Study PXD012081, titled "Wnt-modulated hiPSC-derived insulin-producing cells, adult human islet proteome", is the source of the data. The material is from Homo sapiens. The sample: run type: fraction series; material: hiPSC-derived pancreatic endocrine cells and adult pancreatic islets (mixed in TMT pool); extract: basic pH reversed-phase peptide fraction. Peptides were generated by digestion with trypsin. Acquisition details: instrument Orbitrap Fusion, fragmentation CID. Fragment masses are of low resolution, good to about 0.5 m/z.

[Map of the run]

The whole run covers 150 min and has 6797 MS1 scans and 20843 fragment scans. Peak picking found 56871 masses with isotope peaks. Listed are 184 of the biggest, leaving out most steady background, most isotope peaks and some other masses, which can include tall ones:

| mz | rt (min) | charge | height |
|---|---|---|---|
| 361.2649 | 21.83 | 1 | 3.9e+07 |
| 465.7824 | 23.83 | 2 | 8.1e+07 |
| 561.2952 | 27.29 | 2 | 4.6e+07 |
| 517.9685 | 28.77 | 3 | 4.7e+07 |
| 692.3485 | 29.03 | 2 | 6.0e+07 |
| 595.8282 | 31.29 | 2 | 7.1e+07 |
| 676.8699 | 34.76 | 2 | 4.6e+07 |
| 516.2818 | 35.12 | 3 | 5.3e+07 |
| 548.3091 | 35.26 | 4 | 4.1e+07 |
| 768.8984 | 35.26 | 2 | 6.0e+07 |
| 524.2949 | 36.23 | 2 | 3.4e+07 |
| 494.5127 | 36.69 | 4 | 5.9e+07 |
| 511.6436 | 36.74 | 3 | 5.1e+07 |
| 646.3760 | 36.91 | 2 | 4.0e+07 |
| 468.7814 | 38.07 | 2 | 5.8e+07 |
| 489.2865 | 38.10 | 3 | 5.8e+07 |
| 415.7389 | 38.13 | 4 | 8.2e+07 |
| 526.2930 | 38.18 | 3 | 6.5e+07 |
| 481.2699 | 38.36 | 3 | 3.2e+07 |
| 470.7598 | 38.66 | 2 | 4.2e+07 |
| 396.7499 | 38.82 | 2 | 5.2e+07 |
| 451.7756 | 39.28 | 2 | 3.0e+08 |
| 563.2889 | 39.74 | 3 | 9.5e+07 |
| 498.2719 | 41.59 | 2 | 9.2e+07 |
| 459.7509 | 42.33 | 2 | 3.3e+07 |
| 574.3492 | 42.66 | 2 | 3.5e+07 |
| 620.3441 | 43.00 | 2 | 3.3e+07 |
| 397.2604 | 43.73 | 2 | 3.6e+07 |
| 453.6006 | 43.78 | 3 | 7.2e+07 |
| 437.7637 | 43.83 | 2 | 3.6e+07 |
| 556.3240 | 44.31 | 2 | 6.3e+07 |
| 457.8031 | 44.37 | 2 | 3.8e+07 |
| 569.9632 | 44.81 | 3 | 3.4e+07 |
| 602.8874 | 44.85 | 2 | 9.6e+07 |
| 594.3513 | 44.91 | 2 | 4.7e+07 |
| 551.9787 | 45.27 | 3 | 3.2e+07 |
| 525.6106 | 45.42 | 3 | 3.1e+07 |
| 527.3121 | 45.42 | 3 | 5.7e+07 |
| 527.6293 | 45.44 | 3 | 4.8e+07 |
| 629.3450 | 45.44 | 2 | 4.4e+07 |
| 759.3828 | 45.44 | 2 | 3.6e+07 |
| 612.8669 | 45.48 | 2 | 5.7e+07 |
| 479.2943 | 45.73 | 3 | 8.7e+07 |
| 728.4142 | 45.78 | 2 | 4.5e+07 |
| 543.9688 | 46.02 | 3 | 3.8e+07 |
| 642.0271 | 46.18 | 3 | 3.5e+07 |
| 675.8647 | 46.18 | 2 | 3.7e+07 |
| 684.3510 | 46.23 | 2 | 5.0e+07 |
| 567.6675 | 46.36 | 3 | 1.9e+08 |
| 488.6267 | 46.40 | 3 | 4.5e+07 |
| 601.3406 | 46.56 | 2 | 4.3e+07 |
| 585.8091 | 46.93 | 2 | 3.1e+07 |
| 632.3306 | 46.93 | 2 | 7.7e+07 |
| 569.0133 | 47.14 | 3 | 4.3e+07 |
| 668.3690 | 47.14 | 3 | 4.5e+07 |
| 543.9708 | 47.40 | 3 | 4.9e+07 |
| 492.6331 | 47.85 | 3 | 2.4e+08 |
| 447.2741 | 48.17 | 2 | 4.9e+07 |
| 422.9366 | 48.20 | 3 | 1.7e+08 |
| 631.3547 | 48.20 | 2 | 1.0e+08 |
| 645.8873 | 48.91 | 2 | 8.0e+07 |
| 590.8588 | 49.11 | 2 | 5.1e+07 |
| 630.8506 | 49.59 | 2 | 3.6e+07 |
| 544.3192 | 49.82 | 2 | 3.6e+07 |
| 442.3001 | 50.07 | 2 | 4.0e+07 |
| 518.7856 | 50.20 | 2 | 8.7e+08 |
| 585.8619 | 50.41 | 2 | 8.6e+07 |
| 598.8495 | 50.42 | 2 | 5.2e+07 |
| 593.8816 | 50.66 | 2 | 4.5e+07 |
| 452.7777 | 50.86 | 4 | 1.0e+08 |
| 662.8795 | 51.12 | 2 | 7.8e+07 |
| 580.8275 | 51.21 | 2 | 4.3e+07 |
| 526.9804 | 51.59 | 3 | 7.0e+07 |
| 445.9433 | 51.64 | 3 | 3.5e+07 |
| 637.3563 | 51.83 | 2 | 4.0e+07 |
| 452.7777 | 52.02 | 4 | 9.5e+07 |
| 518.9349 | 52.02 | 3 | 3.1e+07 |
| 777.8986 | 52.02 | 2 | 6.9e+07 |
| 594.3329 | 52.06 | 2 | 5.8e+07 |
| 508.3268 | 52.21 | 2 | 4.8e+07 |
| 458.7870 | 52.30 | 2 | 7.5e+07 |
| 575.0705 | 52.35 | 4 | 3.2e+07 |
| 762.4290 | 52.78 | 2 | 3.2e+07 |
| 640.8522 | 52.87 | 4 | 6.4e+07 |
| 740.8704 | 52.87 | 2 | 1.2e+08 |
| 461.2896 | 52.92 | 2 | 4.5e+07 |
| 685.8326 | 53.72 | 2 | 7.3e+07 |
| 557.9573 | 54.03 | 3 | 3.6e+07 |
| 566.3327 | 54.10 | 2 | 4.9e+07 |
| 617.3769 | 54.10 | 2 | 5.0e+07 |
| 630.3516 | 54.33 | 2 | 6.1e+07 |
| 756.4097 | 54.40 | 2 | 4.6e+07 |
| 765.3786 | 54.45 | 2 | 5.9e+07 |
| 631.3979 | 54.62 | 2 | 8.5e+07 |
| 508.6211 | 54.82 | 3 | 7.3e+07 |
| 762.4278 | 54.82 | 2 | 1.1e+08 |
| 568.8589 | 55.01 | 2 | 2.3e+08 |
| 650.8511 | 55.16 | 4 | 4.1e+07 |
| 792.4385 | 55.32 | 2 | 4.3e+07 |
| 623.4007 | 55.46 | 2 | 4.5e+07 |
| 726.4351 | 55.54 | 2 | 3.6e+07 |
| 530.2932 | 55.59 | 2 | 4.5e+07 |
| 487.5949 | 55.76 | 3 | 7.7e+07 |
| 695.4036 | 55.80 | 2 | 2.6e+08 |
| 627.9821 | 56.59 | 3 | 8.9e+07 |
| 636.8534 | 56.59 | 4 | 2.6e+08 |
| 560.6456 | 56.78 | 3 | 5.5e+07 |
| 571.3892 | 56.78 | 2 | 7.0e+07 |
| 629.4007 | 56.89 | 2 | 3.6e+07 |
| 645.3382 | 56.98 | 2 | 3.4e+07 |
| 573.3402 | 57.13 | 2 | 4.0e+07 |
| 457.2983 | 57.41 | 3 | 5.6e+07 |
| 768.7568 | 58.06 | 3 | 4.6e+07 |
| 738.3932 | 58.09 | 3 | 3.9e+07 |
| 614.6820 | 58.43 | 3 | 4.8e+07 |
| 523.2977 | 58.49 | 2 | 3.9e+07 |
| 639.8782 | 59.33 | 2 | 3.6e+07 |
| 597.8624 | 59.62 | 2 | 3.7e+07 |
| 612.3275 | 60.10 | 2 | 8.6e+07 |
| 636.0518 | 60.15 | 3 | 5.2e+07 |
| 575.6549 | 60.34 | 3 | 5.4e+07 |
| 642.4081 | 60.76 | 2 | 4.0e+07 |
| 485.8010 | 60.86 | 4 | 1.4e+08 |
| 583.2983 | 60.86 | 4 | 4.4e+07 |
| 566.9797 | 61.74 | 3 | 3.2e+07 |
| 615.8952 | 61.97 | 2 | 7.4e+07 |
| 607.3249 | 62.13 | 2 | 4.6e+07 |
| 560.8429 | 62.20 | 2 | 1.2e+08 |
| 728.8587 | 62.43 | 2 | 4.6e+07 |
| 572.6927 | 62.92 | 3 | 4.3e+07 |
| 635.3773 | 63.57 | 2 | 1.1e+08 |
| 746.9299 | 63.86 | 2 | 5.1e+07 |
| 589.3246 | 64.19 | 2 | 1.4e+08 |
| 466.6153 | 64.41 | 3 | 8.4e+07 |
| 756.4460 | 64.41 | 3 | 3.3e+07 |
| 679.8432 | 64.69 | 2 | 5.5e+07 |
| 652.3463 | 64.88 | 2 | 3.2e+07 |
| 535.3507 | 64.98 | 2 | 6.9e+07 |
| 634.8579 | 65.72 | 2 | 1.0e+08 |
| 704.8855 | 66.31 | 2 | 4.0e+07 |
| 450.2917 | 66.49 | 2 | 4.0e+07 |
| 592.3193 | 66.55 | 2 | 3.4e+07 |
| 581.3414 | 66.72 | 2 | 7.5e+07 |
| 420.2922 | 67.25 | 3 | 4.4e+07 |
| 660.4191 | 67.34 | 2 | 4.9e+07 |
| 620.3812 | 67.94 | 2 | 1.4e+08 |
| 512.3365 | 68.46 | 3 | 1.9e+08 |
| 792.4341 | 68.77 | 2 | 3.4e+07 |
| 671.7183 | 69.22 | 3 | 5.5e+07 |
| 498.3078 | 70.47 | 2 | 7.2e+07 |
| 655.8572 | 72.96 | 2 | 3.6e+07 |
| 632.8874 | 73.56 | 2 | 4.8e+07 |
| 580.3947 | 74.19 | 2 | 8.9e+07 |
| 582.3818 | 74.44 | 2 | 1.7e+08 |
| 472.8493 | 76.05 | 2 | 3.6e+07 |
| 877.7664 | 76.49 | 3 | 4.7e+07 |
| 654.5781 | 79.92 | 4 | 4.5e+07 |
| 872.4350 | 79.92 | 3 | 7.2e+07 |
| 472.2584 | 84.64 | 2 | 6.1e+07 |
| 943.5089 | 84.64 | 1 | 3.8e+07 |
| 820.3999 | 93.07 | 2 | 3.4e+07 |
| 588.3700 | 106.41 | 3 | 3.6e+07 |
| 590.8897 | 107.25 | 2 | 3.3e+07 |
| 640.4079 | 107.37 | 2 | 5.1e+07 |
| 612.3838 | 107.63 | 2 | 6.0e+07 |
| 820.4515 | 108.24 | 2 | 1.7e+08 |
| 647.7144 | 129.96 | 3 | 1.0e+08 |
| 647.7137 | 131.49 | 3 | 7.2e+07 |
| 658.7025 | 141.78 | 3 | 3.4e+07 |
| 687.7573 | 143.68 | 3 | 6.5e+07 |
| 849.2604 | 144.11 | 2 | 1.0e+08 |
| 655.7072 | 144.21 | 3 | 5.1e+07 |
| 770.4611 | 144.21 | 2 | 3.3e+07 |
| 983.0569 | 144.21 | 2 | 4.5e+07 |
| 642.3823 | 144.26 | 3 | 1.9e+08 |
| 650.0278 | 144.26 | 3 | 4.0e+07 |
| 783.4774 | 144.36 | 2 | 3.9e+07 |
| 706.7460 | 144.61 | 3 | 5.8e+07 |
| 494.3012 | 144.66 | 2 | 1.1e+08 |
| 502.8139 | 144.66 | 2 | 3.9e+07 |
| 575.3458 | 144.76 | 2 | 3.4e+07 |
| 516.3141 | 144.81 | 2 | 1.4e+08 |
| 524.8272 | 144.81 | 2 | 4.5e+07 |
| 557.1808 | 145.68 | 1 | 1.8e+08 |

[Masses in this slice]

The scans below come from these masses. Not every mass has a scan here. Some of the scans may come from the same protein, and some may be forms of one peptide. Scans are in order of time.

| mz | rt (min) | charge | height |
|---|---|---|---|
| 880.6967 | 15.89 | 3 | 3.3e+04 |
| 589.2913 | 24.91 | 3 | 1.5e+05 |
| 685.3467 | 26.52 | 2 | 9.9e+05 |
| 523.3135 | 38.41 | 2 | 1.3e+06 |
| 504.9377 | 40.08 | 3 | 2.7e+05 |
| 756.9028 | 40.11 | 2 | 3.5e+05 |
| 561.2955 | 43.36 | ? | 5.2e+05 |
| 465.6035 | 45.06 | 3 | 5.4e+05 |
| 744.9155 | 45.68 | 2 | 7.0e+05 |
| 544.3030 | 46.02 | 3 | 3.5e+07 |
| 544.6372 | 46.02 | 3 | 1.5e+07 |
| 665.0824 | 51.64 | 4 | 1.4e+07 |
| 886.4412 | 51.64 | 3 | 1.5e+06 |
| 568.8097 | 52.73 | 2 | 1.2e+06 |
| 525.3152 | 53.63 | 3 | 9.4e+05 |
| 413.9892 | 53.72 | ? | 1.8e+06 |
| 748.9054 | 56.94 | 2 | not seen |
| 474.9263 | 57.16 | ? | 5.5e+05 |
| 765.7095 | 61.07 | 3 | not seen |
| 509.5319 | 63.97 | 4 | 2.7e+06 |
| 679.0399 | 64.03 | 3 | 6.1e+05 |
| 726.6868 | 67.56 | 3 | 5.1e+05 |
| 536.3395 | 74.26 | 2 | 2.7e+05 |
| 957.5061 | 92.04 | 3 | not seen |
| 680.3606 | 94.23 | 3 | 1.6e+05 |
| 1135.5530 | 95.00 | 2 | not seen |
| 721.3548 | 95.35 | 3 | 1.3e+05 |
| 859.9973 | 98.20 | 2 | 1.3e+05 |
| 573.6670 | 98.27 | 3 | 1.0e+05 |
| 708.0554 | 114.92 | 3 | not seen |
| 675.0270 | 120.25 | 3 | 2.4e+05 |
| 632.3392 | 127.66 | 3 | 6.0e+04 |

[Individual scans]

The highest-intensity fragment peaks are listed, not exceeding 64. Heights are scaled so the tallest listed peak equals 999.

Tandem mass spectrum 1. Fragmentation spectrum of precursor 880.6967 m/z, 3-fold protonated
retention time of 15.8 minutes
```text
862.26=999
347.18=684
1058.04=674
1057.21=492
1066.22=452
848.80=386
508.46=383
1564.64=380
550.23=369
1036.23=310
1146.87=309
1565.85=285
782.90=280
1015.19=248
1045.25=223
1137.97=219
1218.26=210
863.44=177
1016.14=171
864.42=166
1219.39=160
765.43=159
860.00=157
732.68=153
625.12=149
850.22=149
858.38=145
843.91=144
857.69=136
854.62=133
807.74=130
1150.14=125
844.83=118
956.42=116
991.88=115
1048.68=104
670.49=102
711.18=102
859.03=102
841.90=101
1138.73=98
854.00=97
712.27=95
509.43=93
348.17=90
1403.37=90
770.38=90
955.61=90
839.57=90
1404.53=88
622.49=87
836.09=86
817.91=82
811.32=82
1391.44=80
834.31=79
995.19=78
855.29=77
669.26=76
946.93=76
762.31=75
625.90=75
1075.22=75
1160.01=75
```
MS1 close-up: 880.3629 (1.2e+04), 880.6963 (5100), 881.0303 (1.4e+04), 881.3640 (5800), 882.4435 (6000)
Candidates, best first: no peptide assigned

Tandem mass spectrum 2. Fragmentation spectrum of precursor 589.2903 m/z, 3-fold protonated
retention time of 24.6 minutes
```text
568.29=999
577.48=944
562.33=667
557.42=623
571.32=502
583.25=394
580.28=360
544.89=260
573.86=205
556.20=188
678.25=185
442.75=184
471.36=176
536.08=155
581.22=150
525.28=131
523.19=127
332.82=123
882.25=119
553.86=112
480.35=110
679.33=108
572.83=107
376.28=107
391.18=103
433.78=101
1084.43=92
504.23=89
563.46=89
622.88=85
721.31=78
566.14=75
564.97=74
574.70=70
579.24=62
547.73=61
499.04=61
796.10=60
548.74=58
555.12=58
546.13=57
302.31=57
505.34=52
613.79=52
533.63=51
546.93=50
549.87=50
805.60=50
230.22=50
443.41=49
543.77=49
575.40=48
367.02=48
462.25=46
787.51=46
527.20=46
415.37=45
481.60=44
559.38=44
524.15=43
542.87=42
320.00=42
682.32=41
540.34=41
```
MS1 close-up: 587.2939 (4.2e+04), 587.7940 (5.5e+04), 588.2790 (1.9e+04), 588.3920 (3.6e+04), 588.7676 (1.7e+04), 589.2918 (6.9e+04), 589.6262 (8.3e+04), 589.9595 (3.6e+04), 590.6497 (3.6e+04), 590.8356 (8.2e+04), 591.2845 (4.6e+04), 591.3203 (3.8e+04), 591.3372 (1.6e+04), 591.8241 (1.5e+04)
Candidates, best first:
* [TMT6plex]-IHTTSDGM[Oxidation]SSISER [almost certain]
Peak identities:
m/z 391.18: y3
m/z 504.23: y4
m/z 678.25: y6
m/z 882.25: y8
m/z 499.04: y9²⁺
m/z 1084.43: y10
m/z 542.87: y10²⁺
m/z 480.35: b2
m/z 682.32: b4
m/z 442.75: b6²⁺
m/z 471.36: b7²⁺
m/z 544.89: b8²⁺
m/z 622.88: b10-H2O²⁺
m/z 583.25: prec-H2O³⁺
m/z 679.33: y6 isotope

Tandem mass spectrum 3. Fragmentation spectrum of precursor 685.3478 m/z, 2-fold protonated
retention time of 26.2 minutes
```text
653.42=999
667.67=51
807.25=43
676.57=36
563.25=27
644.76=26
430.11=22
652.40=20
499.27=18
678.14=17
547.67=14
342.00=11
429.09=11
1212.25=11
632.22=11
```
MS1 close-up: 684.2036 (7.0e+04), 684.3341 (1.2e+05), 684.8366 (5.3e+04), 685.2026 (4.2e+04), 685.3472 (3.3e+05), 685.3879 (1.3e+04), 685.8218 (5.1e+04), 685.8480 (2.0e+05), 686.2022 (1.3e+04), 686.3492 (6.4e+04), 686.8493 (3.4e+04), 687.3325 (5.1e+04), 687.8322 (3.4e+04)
Candidates, best first:
* [TMT6plex]-AM[Oxidation]DEMNGK[TMT6plex] [highly likely]
Peak identities:
m/z 807.25: y5
m/z 563.25: b3
m/z 430.11: b2-H2O

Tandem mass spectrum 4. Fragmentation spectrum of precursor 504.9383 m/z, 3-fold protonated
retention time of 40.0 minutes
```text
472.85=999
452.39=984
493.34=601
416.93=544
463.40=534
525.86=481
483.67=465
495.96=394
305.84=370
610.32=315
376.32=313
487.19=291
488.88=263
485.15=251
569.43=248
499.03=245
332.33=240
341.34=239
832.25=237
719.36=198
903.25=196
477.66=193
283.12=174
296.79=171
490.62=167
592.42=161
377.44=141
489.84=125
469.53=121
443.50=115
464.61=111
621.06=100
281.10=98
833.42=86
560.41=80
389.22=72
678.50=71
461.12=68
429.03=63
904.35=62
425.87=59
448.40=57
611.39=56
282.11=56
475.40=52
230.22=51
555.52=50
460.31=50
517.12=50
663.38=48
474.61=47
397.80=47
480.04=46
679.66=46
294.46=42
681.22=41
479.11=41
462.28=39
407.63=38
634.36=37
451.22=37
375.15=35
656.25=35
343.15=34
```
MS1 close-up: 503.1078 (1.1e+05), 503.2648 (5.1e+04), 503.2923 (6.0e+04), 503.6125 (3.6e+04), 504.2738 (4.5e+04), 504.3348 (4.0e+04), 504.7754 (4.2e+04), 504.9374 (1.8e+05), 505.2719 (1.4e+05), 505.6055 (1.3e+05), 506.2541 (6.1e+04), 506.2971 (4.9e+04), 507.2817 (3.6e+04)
Candidates, best first:
* [TMT6plex]-STDADLAM[Oxidation]SK[TMT6plex] [almost certain]
Peak identities:
m/z 376.32: y1
m/z 463.40: y2
m/z 610.32: y3
m/z 305.84: y3²⁺
m/z 341.34: y4²⁺
m/z 397.80: y5²⁺
m/z 490.62: y7²⁺
m/z 719.36: b5
m/z 832.25: b6
m/z 416.93: b6²⁺
m/z 452.39: b7²⁺
m/z 525.86: b8²⁺
m/z 569.43: b9²⁺
m/z 592.42: y3-H2O
m/z 663.38: y4-H2O
m/z 443.50: b7-H2O²⁺
m/z 560.41: b9-H2O²⁺
m/z 499.03: prec-H2O³⁺
m/z 611.39: y3 isotope
m/z 833.42: b6 isotope

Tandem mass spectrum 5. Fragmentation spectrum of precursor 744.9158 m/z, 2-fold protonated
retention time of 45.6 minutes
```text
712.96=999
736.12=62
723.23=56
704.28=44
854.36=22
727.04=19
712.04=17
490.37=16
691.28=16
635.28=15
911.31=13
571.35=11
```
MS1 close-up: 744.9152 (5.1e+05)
Candidates, best first:
* [TMT6plex]-M[Oxidation]NSGPPGLGGK[TMT6plex] [highly likely]
Peak identities:
m/z 854.36: y7
m/z 704.28: a5
m/z 736.12: prec-H2O²⁺

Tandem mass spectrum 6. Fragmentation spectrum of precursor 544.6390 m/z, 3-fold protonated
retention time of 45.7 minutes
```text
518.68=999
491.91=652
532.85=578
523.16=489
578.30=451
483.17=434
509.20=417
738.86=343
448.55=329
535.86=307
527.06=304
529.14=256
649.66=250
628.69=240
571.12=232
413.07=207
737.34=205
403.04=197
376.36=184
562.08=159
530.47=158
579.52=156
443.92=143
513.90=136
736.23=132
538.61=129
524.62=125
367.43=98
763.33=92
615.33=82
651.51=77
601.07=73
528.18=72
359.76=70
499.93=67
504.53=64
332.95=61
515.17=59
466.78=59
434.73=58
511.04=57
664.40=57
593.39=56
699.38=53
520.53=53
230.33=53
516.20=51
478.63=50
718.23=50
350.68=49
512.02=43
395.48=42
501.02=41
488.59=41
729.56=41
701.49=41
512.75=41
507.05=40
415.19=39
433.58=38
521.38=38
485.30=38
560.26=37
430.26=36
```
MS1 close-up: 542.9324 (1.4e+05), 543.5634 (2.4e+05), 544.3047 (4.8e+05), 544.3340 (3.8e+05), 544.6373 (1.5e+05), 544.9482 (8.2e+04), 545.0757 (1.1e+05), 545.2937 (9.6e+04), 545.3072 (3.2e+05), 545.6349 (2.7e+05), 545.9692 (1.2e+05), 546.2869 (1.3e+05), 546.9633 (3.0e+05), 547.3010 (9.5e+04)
Candidates, best first:
* [TMT6plex]-HILAC[Carbamidomethyl]ASASDK[TMT6plex] with an M+1 precursor [almost certain]
Peak identities:
m/z 376.36: y1
m/z 578.30: y3
m/z 736.23: y5
m/z 367.43: b1
m/z 593.39: b3
m/z 664.40: b4
m/z 413.07: b5²⁺
m/z 448.55: b6²⁺
m/z 491.91: b7²⁺
m/z 571.12: b9²⁺
m/z 628.69: b10²⁺
m/z 562.08: b9-H2O²⁺
m/z 538.61: prec-H2O³⁺

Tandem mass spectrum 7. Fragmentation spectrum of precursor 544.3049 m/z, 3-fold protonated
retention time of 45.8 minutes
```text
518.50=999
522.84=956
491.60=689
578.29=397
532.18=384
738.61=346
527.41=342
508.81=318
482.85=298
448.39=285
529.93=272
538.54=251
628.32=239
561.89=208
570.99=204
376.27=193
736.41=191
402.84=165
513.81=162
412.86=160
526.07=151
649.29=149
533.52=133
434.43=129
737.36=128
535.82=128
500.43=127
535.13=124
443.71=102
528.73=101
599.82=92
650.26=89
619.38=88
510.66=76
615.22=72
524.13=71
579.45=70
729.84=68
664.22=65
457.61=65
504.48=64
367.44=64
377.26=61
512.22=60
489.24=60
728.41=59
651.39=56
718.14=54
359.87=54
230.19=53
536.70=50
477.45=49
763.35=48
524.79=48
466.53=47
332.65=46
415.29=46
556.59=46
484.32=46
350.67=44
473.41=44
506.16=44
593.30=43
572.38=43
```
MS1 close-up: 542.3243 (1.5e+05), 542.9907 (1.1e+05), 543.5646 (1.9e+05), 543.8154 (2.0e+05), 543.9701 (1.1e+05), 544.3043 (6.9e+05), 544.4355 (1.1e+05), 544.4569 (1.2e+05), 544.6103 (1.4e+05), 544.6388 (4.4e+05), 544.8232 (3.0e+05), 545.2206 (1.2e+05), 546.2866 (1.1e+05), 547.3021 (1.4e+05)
Candidates, best first:
* [TMT6plex]-HILAC[Carbamidomethyl]ASASDK[TMT6plex] [almost certain]
Peak identities:
m/z 376.27: y1
m/z 578.29: y3
m/z 649.29: y4
m/z 736.41: y5
m/z 484.32: y7²⁺
m/z 593.30: b3
m/z 412.86: b5²⁺
m/z 448.39: b6²⁺
m/z 491.60: b7²⁺
m/z 527.41: b8²⁺
m/z 570.99: b9²⁺
m/z 628.32: b10²⁺
m/z 482.85: b7-H2O²⁺
m/z 518.50: b8-H2O²⁺
m/z 561.89: b9-H2O²⁺
m/z 619.38: b10-H2O²⁺
m/z 538.54: prec-H2O³⁺
m/z 377.26: y1 isotope
m/z 579.45: y3 isotope

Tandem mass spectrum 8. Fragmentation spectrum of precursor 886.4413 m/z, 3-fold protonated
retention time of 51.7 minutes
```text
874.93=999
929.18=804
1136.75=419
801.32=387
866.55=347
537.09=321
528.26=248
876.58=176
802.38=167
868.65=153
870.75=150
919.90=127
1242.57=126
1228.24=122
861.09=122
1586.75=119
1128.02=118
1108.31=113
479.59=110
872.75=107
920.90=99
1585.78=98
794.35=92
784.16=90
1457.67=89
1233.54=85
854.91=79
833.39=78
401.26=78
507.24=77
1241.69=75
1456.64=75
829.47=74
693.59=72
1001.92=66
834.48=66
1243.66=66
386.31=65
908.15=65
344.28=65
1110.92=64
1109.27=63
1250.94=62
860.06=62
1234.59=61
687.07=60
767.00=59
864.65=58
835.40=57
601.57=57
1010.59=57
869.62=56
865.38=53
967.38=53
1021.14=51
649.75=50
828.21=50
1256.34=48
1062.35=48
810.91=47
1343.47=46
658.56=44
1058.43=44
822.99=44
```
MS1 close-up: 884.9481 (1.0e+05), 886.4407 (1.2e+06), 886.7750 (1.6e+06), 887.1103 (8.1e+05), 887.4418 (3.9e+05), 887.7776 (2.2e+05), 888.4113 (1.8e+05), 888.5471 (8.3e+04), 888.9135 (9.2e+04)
Candidates, best first:
* [TMT6plex]-RGVSGDRDENSFSLNSSISSSAR [almost certain]
Peak identities:
m/z 507.24: y5
m/z 794.35: y8
m/z 1456.64: y14
m/z 1585.78: y15
m/z 929.18: y17²⁺
m/z 1058.43: y20²⁺
m/z 1136.75: y22²⁺
m/z 386.31: b1
m/z 801.32: b6
m/z 401.26: b6²⁺
m/z 479.59: b7²⁺
m/z 537.09: b8²⁺
m/z 1242.57: b22²⁺
m/z 919.90: y17-H2O²⁺
m/z 866.55: b14-H2O²⁺
m/z 1010.59: b17-H2O²⁺
m/z 784.16: y15-H2O²⁺ or b6-NH3
m/z 1108.31: y21²⁺ or y11
m/z 1128.02: y22-NH3²⁺ or y22-H2O²⁺
m/z 1233.54: b22-NH3²⁺ or b22-H2O²⁺
m/z 802.38: b6 isotope
m/z 1586.75: y15 isotope

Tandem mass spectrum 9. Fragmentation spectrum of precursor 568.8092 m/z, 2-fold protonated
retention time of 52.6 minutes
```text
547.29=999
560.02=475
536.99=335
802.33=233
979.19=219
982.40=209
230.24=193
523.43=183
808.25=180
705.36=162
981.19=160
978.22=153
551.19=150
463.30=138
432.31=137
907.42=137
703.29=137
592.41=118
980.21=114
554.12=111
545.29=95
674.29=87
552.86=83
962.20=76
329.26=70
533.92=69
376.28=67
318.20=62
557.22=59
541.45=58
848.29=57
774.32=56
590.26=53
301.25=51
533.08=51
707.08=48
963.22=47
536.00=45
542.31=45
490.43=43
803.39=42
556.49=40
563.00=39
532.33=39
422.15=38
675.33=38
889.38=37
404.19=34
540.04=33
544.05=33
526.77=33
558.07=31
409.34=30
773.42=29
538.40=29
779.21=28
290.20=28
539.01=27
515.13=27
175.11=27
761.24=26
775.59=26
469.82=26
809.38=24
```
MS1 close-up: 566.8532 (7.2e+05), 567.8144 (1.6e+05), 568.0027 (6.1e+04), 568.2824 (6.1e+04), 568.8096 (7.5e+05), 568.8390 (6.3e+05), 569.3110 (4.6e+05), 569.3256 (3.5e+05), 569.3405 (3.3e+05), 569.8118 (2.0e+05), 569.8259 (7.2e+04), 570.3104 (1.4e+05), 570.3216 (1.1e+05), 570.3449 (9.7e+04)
Candidates, best first:
* [TMT6plex]-VTC[Carbamidomethyl]LVC[Carbamidomethyl]R [almost certain]
Peak identities:
m/z 175.11: y1
m/z 547.29: y4
m/z 808.25: y6
m/z 329.26: b1
m/z 590.26: b3
m/z 703.29: b4
m/z 802.33: b5
m/z 301.25: a1
m/z 560.02: prec-H2O²⁺
m/z 803.39: b5 isotope
m/z 809.38: y6 isotope

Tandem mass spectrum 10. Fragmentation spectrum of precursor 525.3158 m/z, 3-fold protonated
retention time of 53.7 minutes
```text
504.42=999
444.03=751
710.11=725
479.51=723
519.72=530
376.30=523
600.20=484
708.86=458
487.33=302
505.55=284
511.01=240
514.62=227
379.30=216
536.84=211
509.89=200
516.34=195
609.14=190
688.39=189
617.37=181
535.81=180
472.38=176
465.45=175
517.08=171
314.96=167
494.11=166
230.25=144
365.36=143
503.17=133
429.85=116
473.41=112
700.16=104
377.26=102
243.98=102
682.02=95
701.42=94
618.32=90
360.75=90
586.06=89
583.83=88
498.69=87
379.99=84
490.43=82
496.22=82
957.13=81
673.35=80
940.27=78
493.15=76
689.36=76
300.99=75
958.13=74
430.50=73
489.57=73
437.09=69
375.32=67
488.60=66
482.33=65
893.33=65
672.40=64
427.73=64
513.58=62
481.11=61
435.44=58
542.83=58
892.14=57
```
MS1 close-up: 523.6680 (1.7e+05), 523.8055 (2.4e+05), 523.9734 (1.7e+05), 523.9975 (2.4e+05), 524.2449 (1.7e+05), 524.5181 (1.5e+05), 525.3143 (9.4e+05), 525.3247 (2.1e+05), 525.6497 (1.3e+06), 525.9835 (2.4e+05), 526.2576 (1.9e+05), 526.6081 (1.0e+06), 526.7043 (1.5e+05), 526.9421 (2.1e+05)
Candidates, best first:
* [TMT6plex]-RLEEEALQK[TMT6plex] [almost certain]
Peak identities:
m/z 376.30: y1
m/z 504.42: y2
m/z 617.37: y3
m/z 688.39: y4
m/z 314.96: b3²⁺
m/z 379.30: b4²⁺
m/z 444.03: b5²⁺
m/z 479.51: b6²⁺
m/z 535.81: b7²⁺
m/z 487.33: y2-NH3
m/z 482.33: b2-NH3
m/z 600.20: b8²⁺ or a3
m/z 519.72: prec-H2O³⁺
m/z 377.26: y1 isotope
m/z 505.55: y2 isotope
m/z 618.32: y3 isotope
m/z 689.36: y4 isotope

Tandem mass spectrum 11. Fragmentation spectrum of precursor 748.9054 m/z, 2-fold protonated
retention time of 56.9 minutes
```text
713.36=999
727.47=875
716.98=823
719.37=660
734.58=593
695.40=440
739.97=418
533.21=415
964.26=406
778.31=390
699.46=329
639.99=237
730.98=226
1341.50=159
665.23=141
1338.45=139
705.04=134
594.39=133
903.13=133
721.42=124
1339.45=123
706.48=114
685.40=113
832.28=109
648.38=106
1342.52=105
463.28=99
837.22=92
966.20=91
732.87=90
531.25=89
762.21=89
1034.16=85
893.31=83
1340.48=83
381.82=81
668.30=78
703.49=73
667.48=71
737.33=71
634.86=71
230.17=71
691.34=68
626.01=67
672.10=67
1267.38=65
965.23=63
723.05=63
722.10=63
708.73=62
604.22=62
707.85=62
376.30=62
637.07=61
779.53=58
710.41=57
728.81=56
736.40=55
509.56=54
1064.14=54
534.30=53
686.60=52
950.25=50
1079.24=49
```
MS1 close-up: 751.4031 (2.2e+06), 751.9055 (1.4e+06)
Relative to scan 4, this peptide measures about 16.00 Da lighter. Recurring here: scan 4's b5, b6, y1 and y2. Moved by the same mass: scan 4's y3 to 594.39.
Candidates, best first:
* [TMT6plex]-STDADLAMSK[TMT6plex] [almost certain]
Peak identities:
m/z 376.30: y1
m/z 463.28: y2
m/z 594.39: y3
m/z 665.23: y4
m/z 778.31: y5
m/z 893.31: y6
m/z 964.26: y7
m/z 1079.24: y8
m/z 533.21: b3
m/z 604.22: b4
m/z 719.37: b5
m/z 832.28: b6
m/z 903.13: b7
m/z 1034.16: b8
m/z 531.25: y8-H2O²⁺
m/z 691.34: a5
m/z 739.97: prec-H2O²⁺
m/z 534.30: b3 isotope
m/z 965.23: y7 isotope

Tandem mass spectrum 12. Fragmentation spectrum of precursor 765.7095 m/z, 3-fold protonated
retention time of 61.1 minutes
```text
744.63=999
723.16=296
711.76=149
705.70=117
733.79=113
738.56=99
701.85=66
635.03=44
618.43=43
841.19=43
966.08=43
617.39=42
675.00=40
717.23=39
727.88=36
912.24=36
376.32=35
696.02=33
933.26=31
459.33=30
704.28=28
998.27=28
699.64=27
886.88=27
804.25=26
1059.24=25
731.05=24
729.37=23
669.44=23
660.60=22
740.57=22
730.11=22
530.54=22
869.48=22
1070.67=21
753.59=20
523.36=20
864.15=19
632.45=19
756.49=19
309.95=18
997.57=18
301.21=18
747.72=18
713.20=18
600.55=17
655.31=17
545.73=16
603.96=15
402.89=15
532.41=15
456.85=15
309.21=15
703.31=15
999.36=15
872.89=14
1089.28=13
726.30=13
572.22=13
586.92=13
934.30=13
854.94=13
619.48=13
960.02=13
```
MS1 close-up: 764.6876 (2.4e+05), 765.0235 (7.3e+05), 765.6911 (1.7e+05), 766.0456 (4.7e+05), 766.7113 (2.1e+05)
Candidates, best first:
* [TMT6plex]-APQEADAFM[Oxidation]GVESGHM[Oxidation]K[TMT6plex] [highly likely]
Peak identities:
m/z 717.23: y4
m/z 804.25: y5
m/z 933.26: y6
m/z 727.88: y11²⁺
m/z 841.19: b6
m/z 912.24: b7
m/z 1059.24: b8
m/z 886.88: b15²⁺
m/z 934.30: y6 isotope

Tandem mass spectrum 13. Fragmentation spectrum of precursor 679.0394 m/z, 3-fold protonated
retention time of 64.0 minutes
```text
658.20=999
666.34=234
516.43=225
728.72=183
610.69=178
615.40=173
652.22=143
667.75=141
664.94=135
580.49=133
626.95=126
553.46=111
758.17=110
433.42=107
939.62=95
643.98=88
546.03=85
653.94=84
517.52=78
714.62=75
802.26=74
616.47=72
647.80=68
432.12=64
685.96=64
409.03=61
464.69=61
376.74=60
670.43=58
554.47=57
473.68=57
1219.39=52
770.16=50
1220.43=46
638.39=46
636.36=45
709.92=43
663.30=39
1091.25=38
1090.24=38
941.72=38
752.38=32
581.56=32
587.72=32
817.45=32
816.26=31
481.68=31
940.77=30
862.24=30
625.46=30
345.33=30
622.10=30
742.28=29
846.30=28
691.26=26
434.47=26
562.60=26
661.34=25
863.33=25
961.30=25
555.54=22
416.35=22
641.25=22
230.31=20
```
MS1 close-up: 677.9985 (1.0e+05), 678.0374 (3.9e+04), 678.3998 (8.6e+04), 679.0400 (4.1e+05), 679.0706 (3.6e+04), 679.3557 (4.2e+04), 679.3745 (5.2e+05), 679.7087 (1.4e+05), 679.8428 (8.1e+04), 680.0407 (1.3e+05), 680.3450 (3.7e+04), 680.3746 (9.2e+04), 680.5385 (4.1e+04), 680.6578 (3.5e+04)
Candidates, best first:
* [TMT6plex]-DAHIPVVEEHVM[Oxidation]GK[TMT6plex] [almost certain]
Peak identities:
m/z 433.42: y2
m/z 580.49: y3
m/z 742.28: y11²⁺
m/z 846.30: y13²⁺
m/z 345.33: b1
m/z 553.46: b3
m/z 666.34: b4
m/z 546.03: b8²⁺
m/z 610.69: b9²⁺
m/z 728.72: b11²⁺
m/z 434.47: y2 isotope
m/z 581.56: y3 isotope

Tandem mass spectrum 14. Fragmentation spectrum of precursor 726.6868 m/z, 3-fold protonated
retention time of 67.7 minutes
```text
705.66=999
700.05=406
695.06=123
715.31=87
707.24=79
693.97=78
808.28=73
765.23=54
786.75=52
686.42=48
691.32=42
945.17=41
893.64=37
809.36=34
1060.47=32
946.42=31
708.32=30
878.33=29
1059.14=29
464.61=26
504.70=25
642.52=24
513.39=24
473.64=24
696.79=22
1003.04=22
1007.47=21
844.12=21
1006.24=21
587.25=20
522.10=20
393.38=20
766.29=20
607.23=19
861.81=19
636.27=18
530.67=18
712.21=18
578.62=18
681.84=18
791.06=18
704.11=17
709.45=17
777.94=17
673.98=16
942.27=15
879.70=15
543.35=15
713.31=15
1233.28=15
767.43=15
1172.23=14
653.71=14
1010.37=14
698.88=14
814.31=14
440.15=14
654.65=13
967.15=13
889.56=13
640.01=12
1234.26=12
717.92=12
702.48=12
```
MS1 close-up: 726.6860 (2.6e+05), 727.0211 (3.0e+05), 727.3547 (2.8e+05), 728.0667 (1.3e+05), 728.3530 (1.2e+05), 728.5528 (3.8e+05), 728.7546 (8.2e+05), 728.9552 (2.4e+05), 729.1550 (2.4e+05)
Candidates, best first:
* [TMT6plex]-M[Oxidation]DDSALQLNHTANEFAR [almost certain]
Peak identities:
m/z 522.10: y4
m/z 808.28: y7
m/z 473.64: y8²⁺
m/z 765.23: b5
m/z 878.33: b6
m/z 1006.24: b7
m/z 766.29: b5 isotope
m/z 809.36: y7 isotope

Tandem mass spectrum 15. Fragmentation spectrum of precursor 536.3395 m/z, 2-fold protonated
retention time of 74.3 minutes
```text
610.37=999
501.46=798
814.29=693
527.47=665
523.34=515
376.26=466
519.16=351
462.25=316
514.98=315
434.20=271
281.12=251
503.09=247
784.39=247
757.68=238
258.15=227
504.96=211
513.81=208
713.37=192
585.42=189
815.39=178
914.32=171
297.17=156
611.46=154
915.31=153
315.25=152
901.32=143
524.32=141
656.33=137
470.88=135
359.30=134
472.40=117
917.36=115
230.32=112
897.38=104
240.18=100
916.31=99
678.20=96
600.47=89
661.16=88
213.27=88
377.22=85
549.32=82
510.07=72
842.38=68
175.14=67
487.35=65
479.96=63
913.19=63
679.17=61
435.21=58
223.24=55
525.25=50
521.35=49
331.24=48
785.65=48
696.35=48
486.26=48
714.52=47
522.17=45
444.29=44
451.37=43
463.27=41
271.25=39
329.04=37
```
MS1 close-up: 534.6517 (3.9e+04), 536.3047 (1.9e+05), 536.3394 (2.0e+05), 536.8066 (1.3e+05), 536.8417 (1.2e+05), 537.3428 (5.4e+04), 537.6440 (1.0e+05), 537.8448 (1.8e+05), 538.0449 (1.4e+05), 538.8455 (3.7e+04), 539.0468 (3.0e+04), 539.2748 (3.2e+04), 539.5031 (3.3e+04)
Candidates, best first:
* [TMT6plex]-EILAQLR [highly likely]
Peak identities:
m/z 175.14: y1
m/z 487.35: y4
m/z 600.47: y5
m/z 713.37: y6
m/z 359.30: b1
m/z 472.40: b2
m/z 585.42: b3
m/z 656.33: b4
m/z 784.39: b5
m/z 897.38: b6
m/z 271.25: y2-NH3
m/z 696.35: y6-NH3
m/z 331.24: a1
m/z 444.29: a2
m/z 527.47: prec-H2O²⁺
m/z 714.52: y6 isotope

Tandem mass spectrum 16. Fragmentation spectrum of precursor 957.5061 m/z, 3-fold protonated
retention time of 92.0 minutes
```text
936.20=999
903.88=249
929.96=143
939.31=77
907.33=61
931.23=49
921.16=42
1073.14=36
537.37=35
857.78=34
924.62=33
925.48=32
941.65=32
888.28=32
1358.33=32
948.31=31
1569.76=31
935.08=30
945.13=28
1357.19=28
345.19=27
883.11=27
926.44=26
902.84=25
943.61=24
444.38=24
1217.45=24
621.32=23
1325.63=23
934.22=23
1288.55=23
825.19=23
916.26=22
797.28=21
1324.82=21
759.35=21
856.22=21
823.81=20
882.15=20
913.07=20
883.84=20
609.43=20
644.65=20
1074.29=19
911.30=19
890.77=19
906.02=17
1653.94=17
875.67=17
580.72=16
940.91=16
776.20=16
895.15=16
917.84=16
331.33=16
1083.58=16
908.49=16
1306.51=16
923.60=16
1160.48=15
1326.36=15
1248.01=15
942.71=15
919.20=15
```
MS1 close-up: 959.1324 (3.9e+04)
Candidates, best first:
* [TMT6plex]-DLTSLETTSEM[Oxidation]EAGSPENK[TMT6plex]K[TMT6plex] [highly likely]
Peak identities:
m/z 537.37: y5²⁺
m/z 941.65: y13²⁺
m/z 345.19: b1
m/z 759.35: b5
m/z 856.22: b14²⁺
m/z 882.15: y12-H2O²⁺

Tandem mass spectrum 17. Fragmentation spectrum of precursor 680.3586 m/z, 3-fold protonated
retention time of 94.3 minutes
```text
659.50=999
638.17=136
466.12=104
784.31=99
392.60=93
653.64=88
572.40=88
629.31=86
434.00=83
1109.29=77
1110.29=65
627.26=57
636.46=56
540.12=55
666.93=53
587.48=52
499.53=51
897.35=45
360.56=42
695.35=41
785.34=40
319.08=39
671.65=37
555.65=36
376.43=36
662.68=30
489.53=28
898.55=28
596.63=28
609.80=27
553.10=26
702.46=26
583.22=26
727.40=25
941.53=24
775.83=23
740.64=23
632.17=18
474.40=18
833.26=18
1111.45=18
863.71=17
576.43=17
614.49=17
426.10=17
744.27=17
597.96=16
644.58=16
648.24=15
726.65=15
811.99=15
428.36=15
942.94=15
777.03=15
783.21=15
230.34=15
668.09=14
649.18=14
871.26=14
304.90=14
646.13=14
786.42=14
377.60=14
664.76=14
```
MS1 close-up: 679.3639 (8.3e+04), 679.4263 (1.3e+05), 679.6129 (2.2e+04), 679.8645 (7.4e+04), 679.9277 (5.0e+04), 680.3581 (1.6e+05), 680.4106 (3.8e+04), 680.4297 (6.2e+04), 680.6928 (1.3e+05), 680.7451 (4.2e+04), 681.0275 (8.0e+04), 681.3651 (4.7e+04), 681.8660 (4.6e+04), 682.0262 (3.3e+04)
Candidates, best first:
* [TMT6plex]-VVAHM[Oxidation]M[Oxidation]PDLPNVGLER [almost certain]
Peak identities:
m/z 784.31: y7
m/z 897.35: y8
m/z 629.31: y11²⁺
m/z 702.46: y12²⁺
m/z 636.46: b4
m/z 466.12: b6²⁺
m/z 392.60: y7²⁺ or b5²⁺
m/z 785.34: y7 isotope

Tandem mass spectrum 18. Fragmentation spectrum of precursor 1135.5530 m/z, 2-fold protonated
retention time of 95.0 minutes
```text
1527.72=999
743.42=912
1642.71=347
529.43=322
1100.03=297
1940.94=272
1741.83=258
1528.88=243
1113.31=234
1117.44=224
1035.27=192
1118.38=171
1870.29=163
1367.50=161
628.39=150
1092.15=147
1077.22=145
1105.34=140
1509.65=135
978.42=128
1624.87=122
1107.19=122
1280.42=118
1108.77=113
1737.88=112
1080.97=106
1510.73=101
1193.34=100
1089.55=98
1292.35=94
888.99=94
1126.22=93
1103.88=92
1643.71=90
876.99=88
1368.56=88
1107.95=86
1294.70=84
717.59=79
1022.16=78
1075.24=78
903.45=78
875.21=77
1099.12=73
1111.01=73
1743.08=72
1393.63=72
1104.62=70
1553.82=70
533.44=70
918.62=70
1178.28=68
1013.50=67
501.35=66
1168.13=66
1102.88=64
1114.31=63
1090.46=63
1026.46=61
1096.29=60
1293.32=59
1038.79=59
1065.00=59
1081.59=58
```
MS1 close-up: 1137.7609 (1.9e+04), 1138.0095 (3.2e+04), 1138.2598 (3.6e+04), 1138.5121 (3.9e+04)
Candidates, best first:
* [TMT6plex]-VAEVDC[Carbamidomethyl]SSTNTC[Carbamidomethyl]ALSGLTR [almost certain]
Peak identities:
m/z 533.44: y5
m/z 717.59: y7
m/z 978.42: y9
m/z 1280.42: y12
m/z 1367.50: y13
m/z 1527.72: y14
m/z 1642.71: y15
m/z 1741.83: y16
m/z 529.43: b3
m/z 628.39: b4
m/z 743.42: b5
m/z 903.45: b6
m/z 1393.63: b11
m/z 1553.82: b12
m/z 1624.87: b13
m/z 1737.88: b14
m/z 1509.65: y14-H2O
m/z 501.35: a3
m/z 1368.56: y13 isotope
m/z 1510.73: y14-H2O isotope
m/z 1528.88: y14 isotope
m/z 1643.71: y15 isotope

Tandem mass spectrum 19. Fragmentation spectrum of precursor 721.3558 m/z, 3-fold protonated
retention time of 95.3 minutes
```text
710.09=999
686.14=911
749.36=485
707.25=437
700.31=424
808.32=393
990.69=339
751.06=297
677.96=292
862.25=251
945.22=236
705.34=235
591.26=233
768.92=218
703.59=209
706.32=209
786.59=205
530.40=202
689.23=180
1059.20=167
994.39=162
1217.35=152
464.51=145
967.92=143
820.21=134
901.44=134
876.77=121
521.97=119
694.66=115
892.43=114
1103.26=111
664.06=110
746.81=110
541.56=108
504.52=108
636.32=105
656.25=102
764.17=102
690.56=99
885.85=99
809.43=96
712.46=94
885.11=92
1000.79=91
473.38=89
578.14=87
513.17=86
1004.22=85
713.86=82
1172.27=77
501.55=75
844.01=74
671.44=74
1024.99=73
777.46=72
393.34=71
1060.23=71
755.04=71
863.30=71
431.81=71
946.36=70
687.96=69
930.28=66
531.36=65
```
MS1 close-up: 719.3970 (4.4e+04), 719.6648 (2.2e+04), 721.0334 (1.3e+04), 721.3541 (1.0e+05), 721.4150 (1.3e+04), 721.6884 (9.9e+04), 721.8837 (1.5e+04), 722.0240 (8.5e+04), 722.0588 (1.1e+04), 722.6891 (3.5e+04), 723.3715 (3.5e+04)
Compared with scan 14, this peptide measures about 15.99 Da lighter. The peaks in common include that scan's y4, y7 and y8²⁺. Moved by the same mass: that scan's b5 to 749.36, b6 to 862.25.
Candidates, best first:
* [TMT6plex]-MDDSALQLNHTANEFAR [almost certain]
Peak identities:
m/z 393.34: y3
m/z 521.97: y4
m/z 636.32: y5
m/z 707.25: y6
m/z 808.32: y7
m/z 945.22: y8
m/z 473.38: y8²⁺
m/z 1059.20: y9
m/z 530.40: y9²⁺
m/z 1172.27: y10
m/z 786.59: y14²⁺
m/z 844.01: y15²⁺
m/z 901.44: y16²⁺
m/z 591.26: b3
m/z 749.36: b5
m/z 862.25: b6
m/z 1103.26: b8
m/z 1217.35: b9
m/z 677.96: b10²⁺
m/z 764.17: b12²⁺
m/z 994.39: b16²⁺
m/z 689.23: y6-H2O
m/z 777.46: y14-H2O²⁺
m/z 809.43: y7 isotope
m/z 863.30: b6 isotope
m/z 946.36: y8 isotope
m/z 1060.23: y9 isotope

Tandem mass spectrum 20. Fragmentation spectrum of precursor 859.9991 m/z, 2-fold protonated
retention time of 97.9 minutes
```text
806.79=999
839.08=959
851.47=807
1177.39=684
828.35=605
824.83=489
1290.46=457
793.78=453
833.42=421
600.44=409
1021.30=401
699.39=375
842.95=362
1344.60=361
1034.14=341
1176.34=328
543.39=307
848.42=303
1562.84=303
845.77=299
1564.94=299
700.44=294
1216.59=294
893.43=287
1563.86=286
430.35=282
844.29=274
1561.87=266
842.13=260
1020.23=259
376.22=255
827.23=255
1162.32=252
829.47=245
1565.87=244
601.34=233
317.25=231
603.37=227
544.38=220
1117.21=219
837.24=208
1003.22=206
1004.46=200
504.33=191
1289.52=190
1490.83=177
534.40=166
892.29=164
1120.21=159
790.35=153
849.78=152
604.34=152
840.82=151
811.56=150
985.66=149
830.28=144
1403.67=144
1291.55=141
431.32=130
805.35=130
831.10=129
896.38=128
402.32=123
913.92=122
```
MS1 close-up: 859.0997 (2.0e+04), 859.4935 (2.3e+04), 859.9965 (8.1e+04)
Candidates, best first:
* [TMT6plex]-SILGVQC[Carbamidomethyl]EVQK[TMT6plex] [almost certain]
Peak identities:
m/z 376.22: y1
m/z 504.33: y2
m/z 603.37: y3
m/z 892.29: y5
m/z 1176.34: y8
m/z 1289.52: y9
m/z 317.25: b1
m/z 430.35: b2
m/z 543.39: b3
m/z 600.44: b4
m/z 699.39: b5
m/z 402.32: a2

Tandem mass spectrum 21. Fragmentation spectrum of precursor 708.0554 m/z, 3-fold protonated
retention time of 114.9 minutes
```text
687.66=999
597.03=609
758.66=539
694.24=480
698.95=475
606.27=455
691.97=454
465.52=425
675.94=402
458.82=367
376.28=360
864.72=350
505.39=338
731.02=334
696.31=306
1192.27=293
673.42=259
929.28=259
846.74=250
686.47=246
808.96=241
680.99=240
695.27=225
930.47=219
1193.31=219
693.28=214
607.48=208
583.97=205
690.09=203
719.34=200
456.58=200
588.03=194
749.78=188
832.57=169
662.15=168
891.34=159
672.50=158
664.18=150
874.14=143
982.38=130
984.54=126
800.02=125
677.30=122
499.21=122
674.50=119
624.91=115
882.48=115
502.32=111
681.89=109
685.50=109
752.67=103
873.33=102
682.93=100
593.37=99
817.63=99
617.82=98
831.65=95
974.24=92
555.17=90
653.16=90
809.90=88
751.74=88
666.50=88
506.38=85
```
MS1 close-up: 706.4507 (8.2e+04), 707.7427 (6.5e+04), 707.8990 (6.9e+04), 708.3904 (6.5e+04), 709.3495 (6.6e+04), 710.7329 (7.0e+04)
Candidates, best first:
* [TMT6plex]-DTFTPSGQEPILTEK[TMT6plex] with an M+1 precursor [almost certain]
Peak identities:
m/z 376.28: y1
m/z 505.39: y2
m/z 606.27: y3
m/z 719.34: y4
m/z 832.57: y5
m/z 465.52: y6²⁺
m/z 694.24: b4
m/z 597.03: b9²⁺
m/z 758.66: b12²⁺
m/z 808.96: b13²⁺
m/z 873.33: b14²⁺
m/z 800.02: b13-H2O²⁺
m/z 506.38: y2 isotope
m/z 695.27: b4 isotope

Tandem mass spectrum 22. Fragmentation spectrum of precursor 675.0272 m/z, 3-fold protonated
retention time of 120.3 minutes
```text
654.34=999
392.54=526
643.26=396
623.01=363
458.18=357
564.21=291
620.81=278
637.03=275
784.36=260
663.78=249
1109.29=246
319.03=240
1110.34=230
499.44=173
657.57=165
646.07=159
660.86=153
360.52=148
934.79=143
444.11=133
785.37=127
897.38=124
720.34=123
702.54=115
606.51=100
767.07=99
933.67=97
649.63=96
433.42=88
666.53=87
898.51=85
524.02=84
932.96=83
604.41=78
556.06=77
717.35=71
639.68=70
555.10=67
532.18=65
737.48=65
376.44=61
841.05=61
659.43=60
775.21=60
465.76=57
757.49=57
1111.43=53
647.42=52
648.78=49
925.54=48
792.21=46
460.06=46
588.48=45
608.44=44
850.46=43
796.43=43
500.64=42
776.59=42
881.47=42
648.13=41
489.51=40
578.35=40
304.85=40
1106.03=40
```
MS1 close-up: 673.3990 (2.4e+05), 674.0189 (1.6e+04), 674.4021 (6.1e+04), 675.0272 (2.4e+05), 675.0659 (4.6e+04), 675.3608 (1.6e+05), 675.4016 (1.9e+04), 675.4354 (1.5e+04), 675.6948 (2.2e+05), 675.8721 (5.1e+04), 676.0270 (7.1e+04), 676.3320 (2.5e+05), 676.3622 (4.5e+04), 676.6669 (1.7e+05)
Compared with scan 17, this peptide measures about 15.99 Da lighter. The peaks in common include scan 17's y7 and y8. Moved by the same mass, divided by the ion's charge: scan 17's b6²⁺ to 458.18.
Candidates, best first:
* [TMT6plex]-VVAHMM[Oxidation]PDLPNVGLER [about even]
* [TMT6plex]-VVAHM[Oxidation]MPDLPNVGLER [less likely]
Peak identities, taking the likeliest candidate:
m/z 784.36: y7
m/z 392.54: y7²⁺
m/z 897.38: y8
m/z 499.44: b3
m/z 458.18: b6²⁺
m/z 564.21: b8²⁺
m/z 500.64: b3 isotope
m/z 785.37: y7 isotope
m/z 898.51: y8 isotope

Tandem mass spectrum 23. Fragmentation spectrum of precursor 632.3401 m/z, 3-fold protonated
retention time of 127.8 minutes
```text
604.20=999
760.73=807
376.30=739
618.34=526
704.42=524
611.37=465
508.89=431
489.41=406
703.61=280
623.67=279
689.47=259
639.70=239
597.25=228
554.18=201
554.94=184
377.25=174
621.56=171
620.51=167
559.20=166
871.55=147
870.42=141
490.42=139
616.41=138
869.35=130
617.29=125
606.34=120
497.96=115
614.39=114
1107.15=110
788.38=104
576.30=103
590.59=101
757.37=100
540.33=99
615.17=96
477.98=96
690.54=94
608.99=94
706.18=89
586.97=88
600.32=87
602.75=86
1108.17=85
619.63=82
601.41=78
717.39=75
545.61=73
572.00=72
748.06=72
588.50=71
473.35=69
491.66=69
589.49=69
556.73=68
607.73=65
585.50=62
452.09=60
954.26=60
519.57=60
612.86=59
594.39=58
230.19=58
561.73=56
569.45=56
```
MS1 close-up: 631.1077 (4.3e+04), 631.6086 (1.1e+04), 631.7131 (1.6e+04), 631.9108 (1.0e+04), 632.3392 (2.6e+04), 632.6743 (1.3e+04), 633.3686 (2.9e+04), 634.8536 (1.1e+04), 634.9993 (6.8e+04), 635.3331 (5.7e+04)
Candidates, best first:
* [TMT6plex]-DLNM[Oxidation]DC[Carbamidomethyl]IVAEIK[TMT6plex] [almost certain]
Peak identities:
m/z 376.30: y1
m/z 489.41: y2
m/z 618.34: y3
m/z 689.47: y4
m/z 788.38: y5
m/z 497.96: b6²⁺
m/z 604.20: b8²⁺
m/z 639.70: b9²⁺
m/z 760.73: b11²⁺
m/z 600.32: y3-H2O
m/z 377.25: y1 isotope
m/z 490.42: y2 isotope
m/z 690.54: y4 isotope

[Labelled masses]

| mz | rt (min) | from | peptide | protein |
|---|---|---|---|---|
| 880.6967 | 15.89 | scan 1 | unlabelled | - |
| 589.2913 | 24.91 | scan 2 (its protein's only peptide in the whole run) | [TMT6plex]-IHTTSDGM[Oxidation]SSISER | NBEA (rests on one peptide) |
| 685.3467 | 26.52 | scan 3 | [TMT6plex]-AM[Oxidation]DEMNGK[TMT6plex] | HNRNPR |
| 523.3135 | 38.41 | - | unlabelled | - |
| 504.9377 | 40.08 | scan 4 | [TMT6plex]-STDADLAM[Oxidation]SK[TMT6plex] | BIN3 |
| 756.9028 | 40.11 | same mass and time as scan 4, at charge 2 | [TMT6plex]-STDADLAM[Oxidation]SK[TMT6plex] | BIN3 |
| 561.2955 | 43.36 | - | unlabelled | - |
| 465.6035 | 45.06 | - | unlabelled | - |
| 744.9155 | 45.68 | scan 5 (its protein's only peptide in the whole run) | [TMT6plex]-M[Oxidation]NSGPPGLGGK[TMT6plex] | RRS1 (rests on one peptide) |
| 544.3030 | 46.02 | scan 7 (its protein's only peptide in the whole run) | [TMT6plex]-HILAC[Carbamidomethyl]ASASDK[TMT6plex] | PRDM2 (rests on one peptide) |
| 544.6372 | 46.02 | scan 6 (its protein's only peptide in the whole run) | [TMT6plex]-HILAC[Carbamidomethyl]ASASDK[TMT6plex] with an M+1 precursor | PRDM2 (rests on one peptide) |
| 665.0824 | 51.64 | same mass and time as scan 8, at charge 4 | [TMT6plex]-RGVSGDRDENSFSLNSSISSSAR | MAP2 |
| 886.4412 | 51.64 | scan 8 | [TMT6plex]-RGVSGDRDENSFSLNSSISSSAR | MAP2 |
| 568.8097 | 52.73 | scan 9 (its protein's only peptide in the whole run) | [TMT6plex]-VTC[Carbamidomethyl]LVC[Carbamidomethyl]R | BAZ2A (rests on one peptide) |
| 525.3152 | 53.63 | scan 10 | [TMT6plex]-RLEEEALQK[TMT6plex] | ARHGAP29 |
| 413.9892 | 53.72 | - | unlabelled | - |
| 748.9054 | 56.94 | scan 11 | [TMT6plex]-STDADLAMSK[TMT6plex] | BIN3 |
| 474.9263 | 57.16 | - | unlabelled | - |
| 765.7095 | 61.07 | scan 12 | [TMT6plex]-APQEADAFM[Oxidation]GVESGHM[Oxidation]K[TMT6plex] | MAP2 |
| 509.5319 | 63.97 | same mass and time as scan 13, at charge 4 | [TMT6plex]-DAHIPVVEEHVM[Oxidation]GK[TMT6plex] | MAP2 |
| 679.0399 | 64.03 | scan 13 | [TMT6plex]-DAHIPVVEEHVM[Oxidation]GK[TMT6plex] | MAP2 |
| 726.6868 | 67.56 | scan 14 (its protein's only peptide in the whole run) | [TMT6plex]-M[Oxidation]DDSALQLNHTANEFAR | SNX18 (rests on one peptide) |
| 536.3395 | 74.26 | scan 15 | [TMT6plex]-EILAQLR | ARHGAP29 |
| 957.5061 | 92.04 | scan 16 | [TMT6plex]-DLTSLETTSEM[Oxidation]EAGSPENK[TMT6plex]K[TMT6plex] | TUT7 |
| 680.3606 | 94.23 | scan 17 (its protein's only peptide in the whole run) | [TMT6plex]-VVAHM[Oxidation]M[Oxidation]PDLPNVGLER | ELP3 (rests on one peptide) |
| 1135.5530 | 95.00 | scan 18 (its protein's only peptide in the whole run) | [TMT6plex]-VAEVDC[Carbamidomethyl]SSTNTC[Carbamidomethyl]ALSGLTR | RAB3IL1 (rests on one peptide) |
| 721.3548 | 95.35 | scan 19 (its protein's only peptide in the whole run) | [TMT6plex]-MDDSALQLNHTANEFAR | SNX18 (rests on one peptide) |
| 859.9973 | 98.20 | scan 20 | [TMT6plex]-SILGVQC[Carbamidomethyl]EVQK[TMT6plex] | TENM4 |
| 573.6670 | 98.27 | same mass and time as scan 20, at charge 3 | [TMT6plex]-SILGVQC[Carbamidomethyl]EVQK[TMT6plex] | TENM4 |
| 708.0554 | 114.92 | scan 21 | [TMT6plex]-DTFTPSGQEPILTEK[TMT6plex] with an M+1 precursor | MAP2 |
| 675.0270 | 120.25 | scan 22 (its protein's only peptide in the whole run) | [TMT6plex]-VVAHMM[Oxidation]PDLPNVGLER (site uncertain) | ELP3 (rests on one peptide) |
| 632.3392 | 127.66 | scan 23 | [TMT6plex]-DLNM[Oxidation]DC[Carbamidomethyl]IVAEIK[TMT6plex] | KRT83 (or a close relative), a contaminant |

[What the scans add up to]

- Scans 8, 12, 13 and 21: 4 peptides of Microtubule-associated protein 2 (MAP2, P11137). These scans cover residues 393-406, 424-438, 1084-1100 and 1552-1574 of its 1827 residues.
- Scans 10 and 15: 2 peptides of Rho GTPase-activating protein 29 (ARHGAP29, Q52LW3). These scans cover residues 373-381 and 409-415 of its 1261 residues.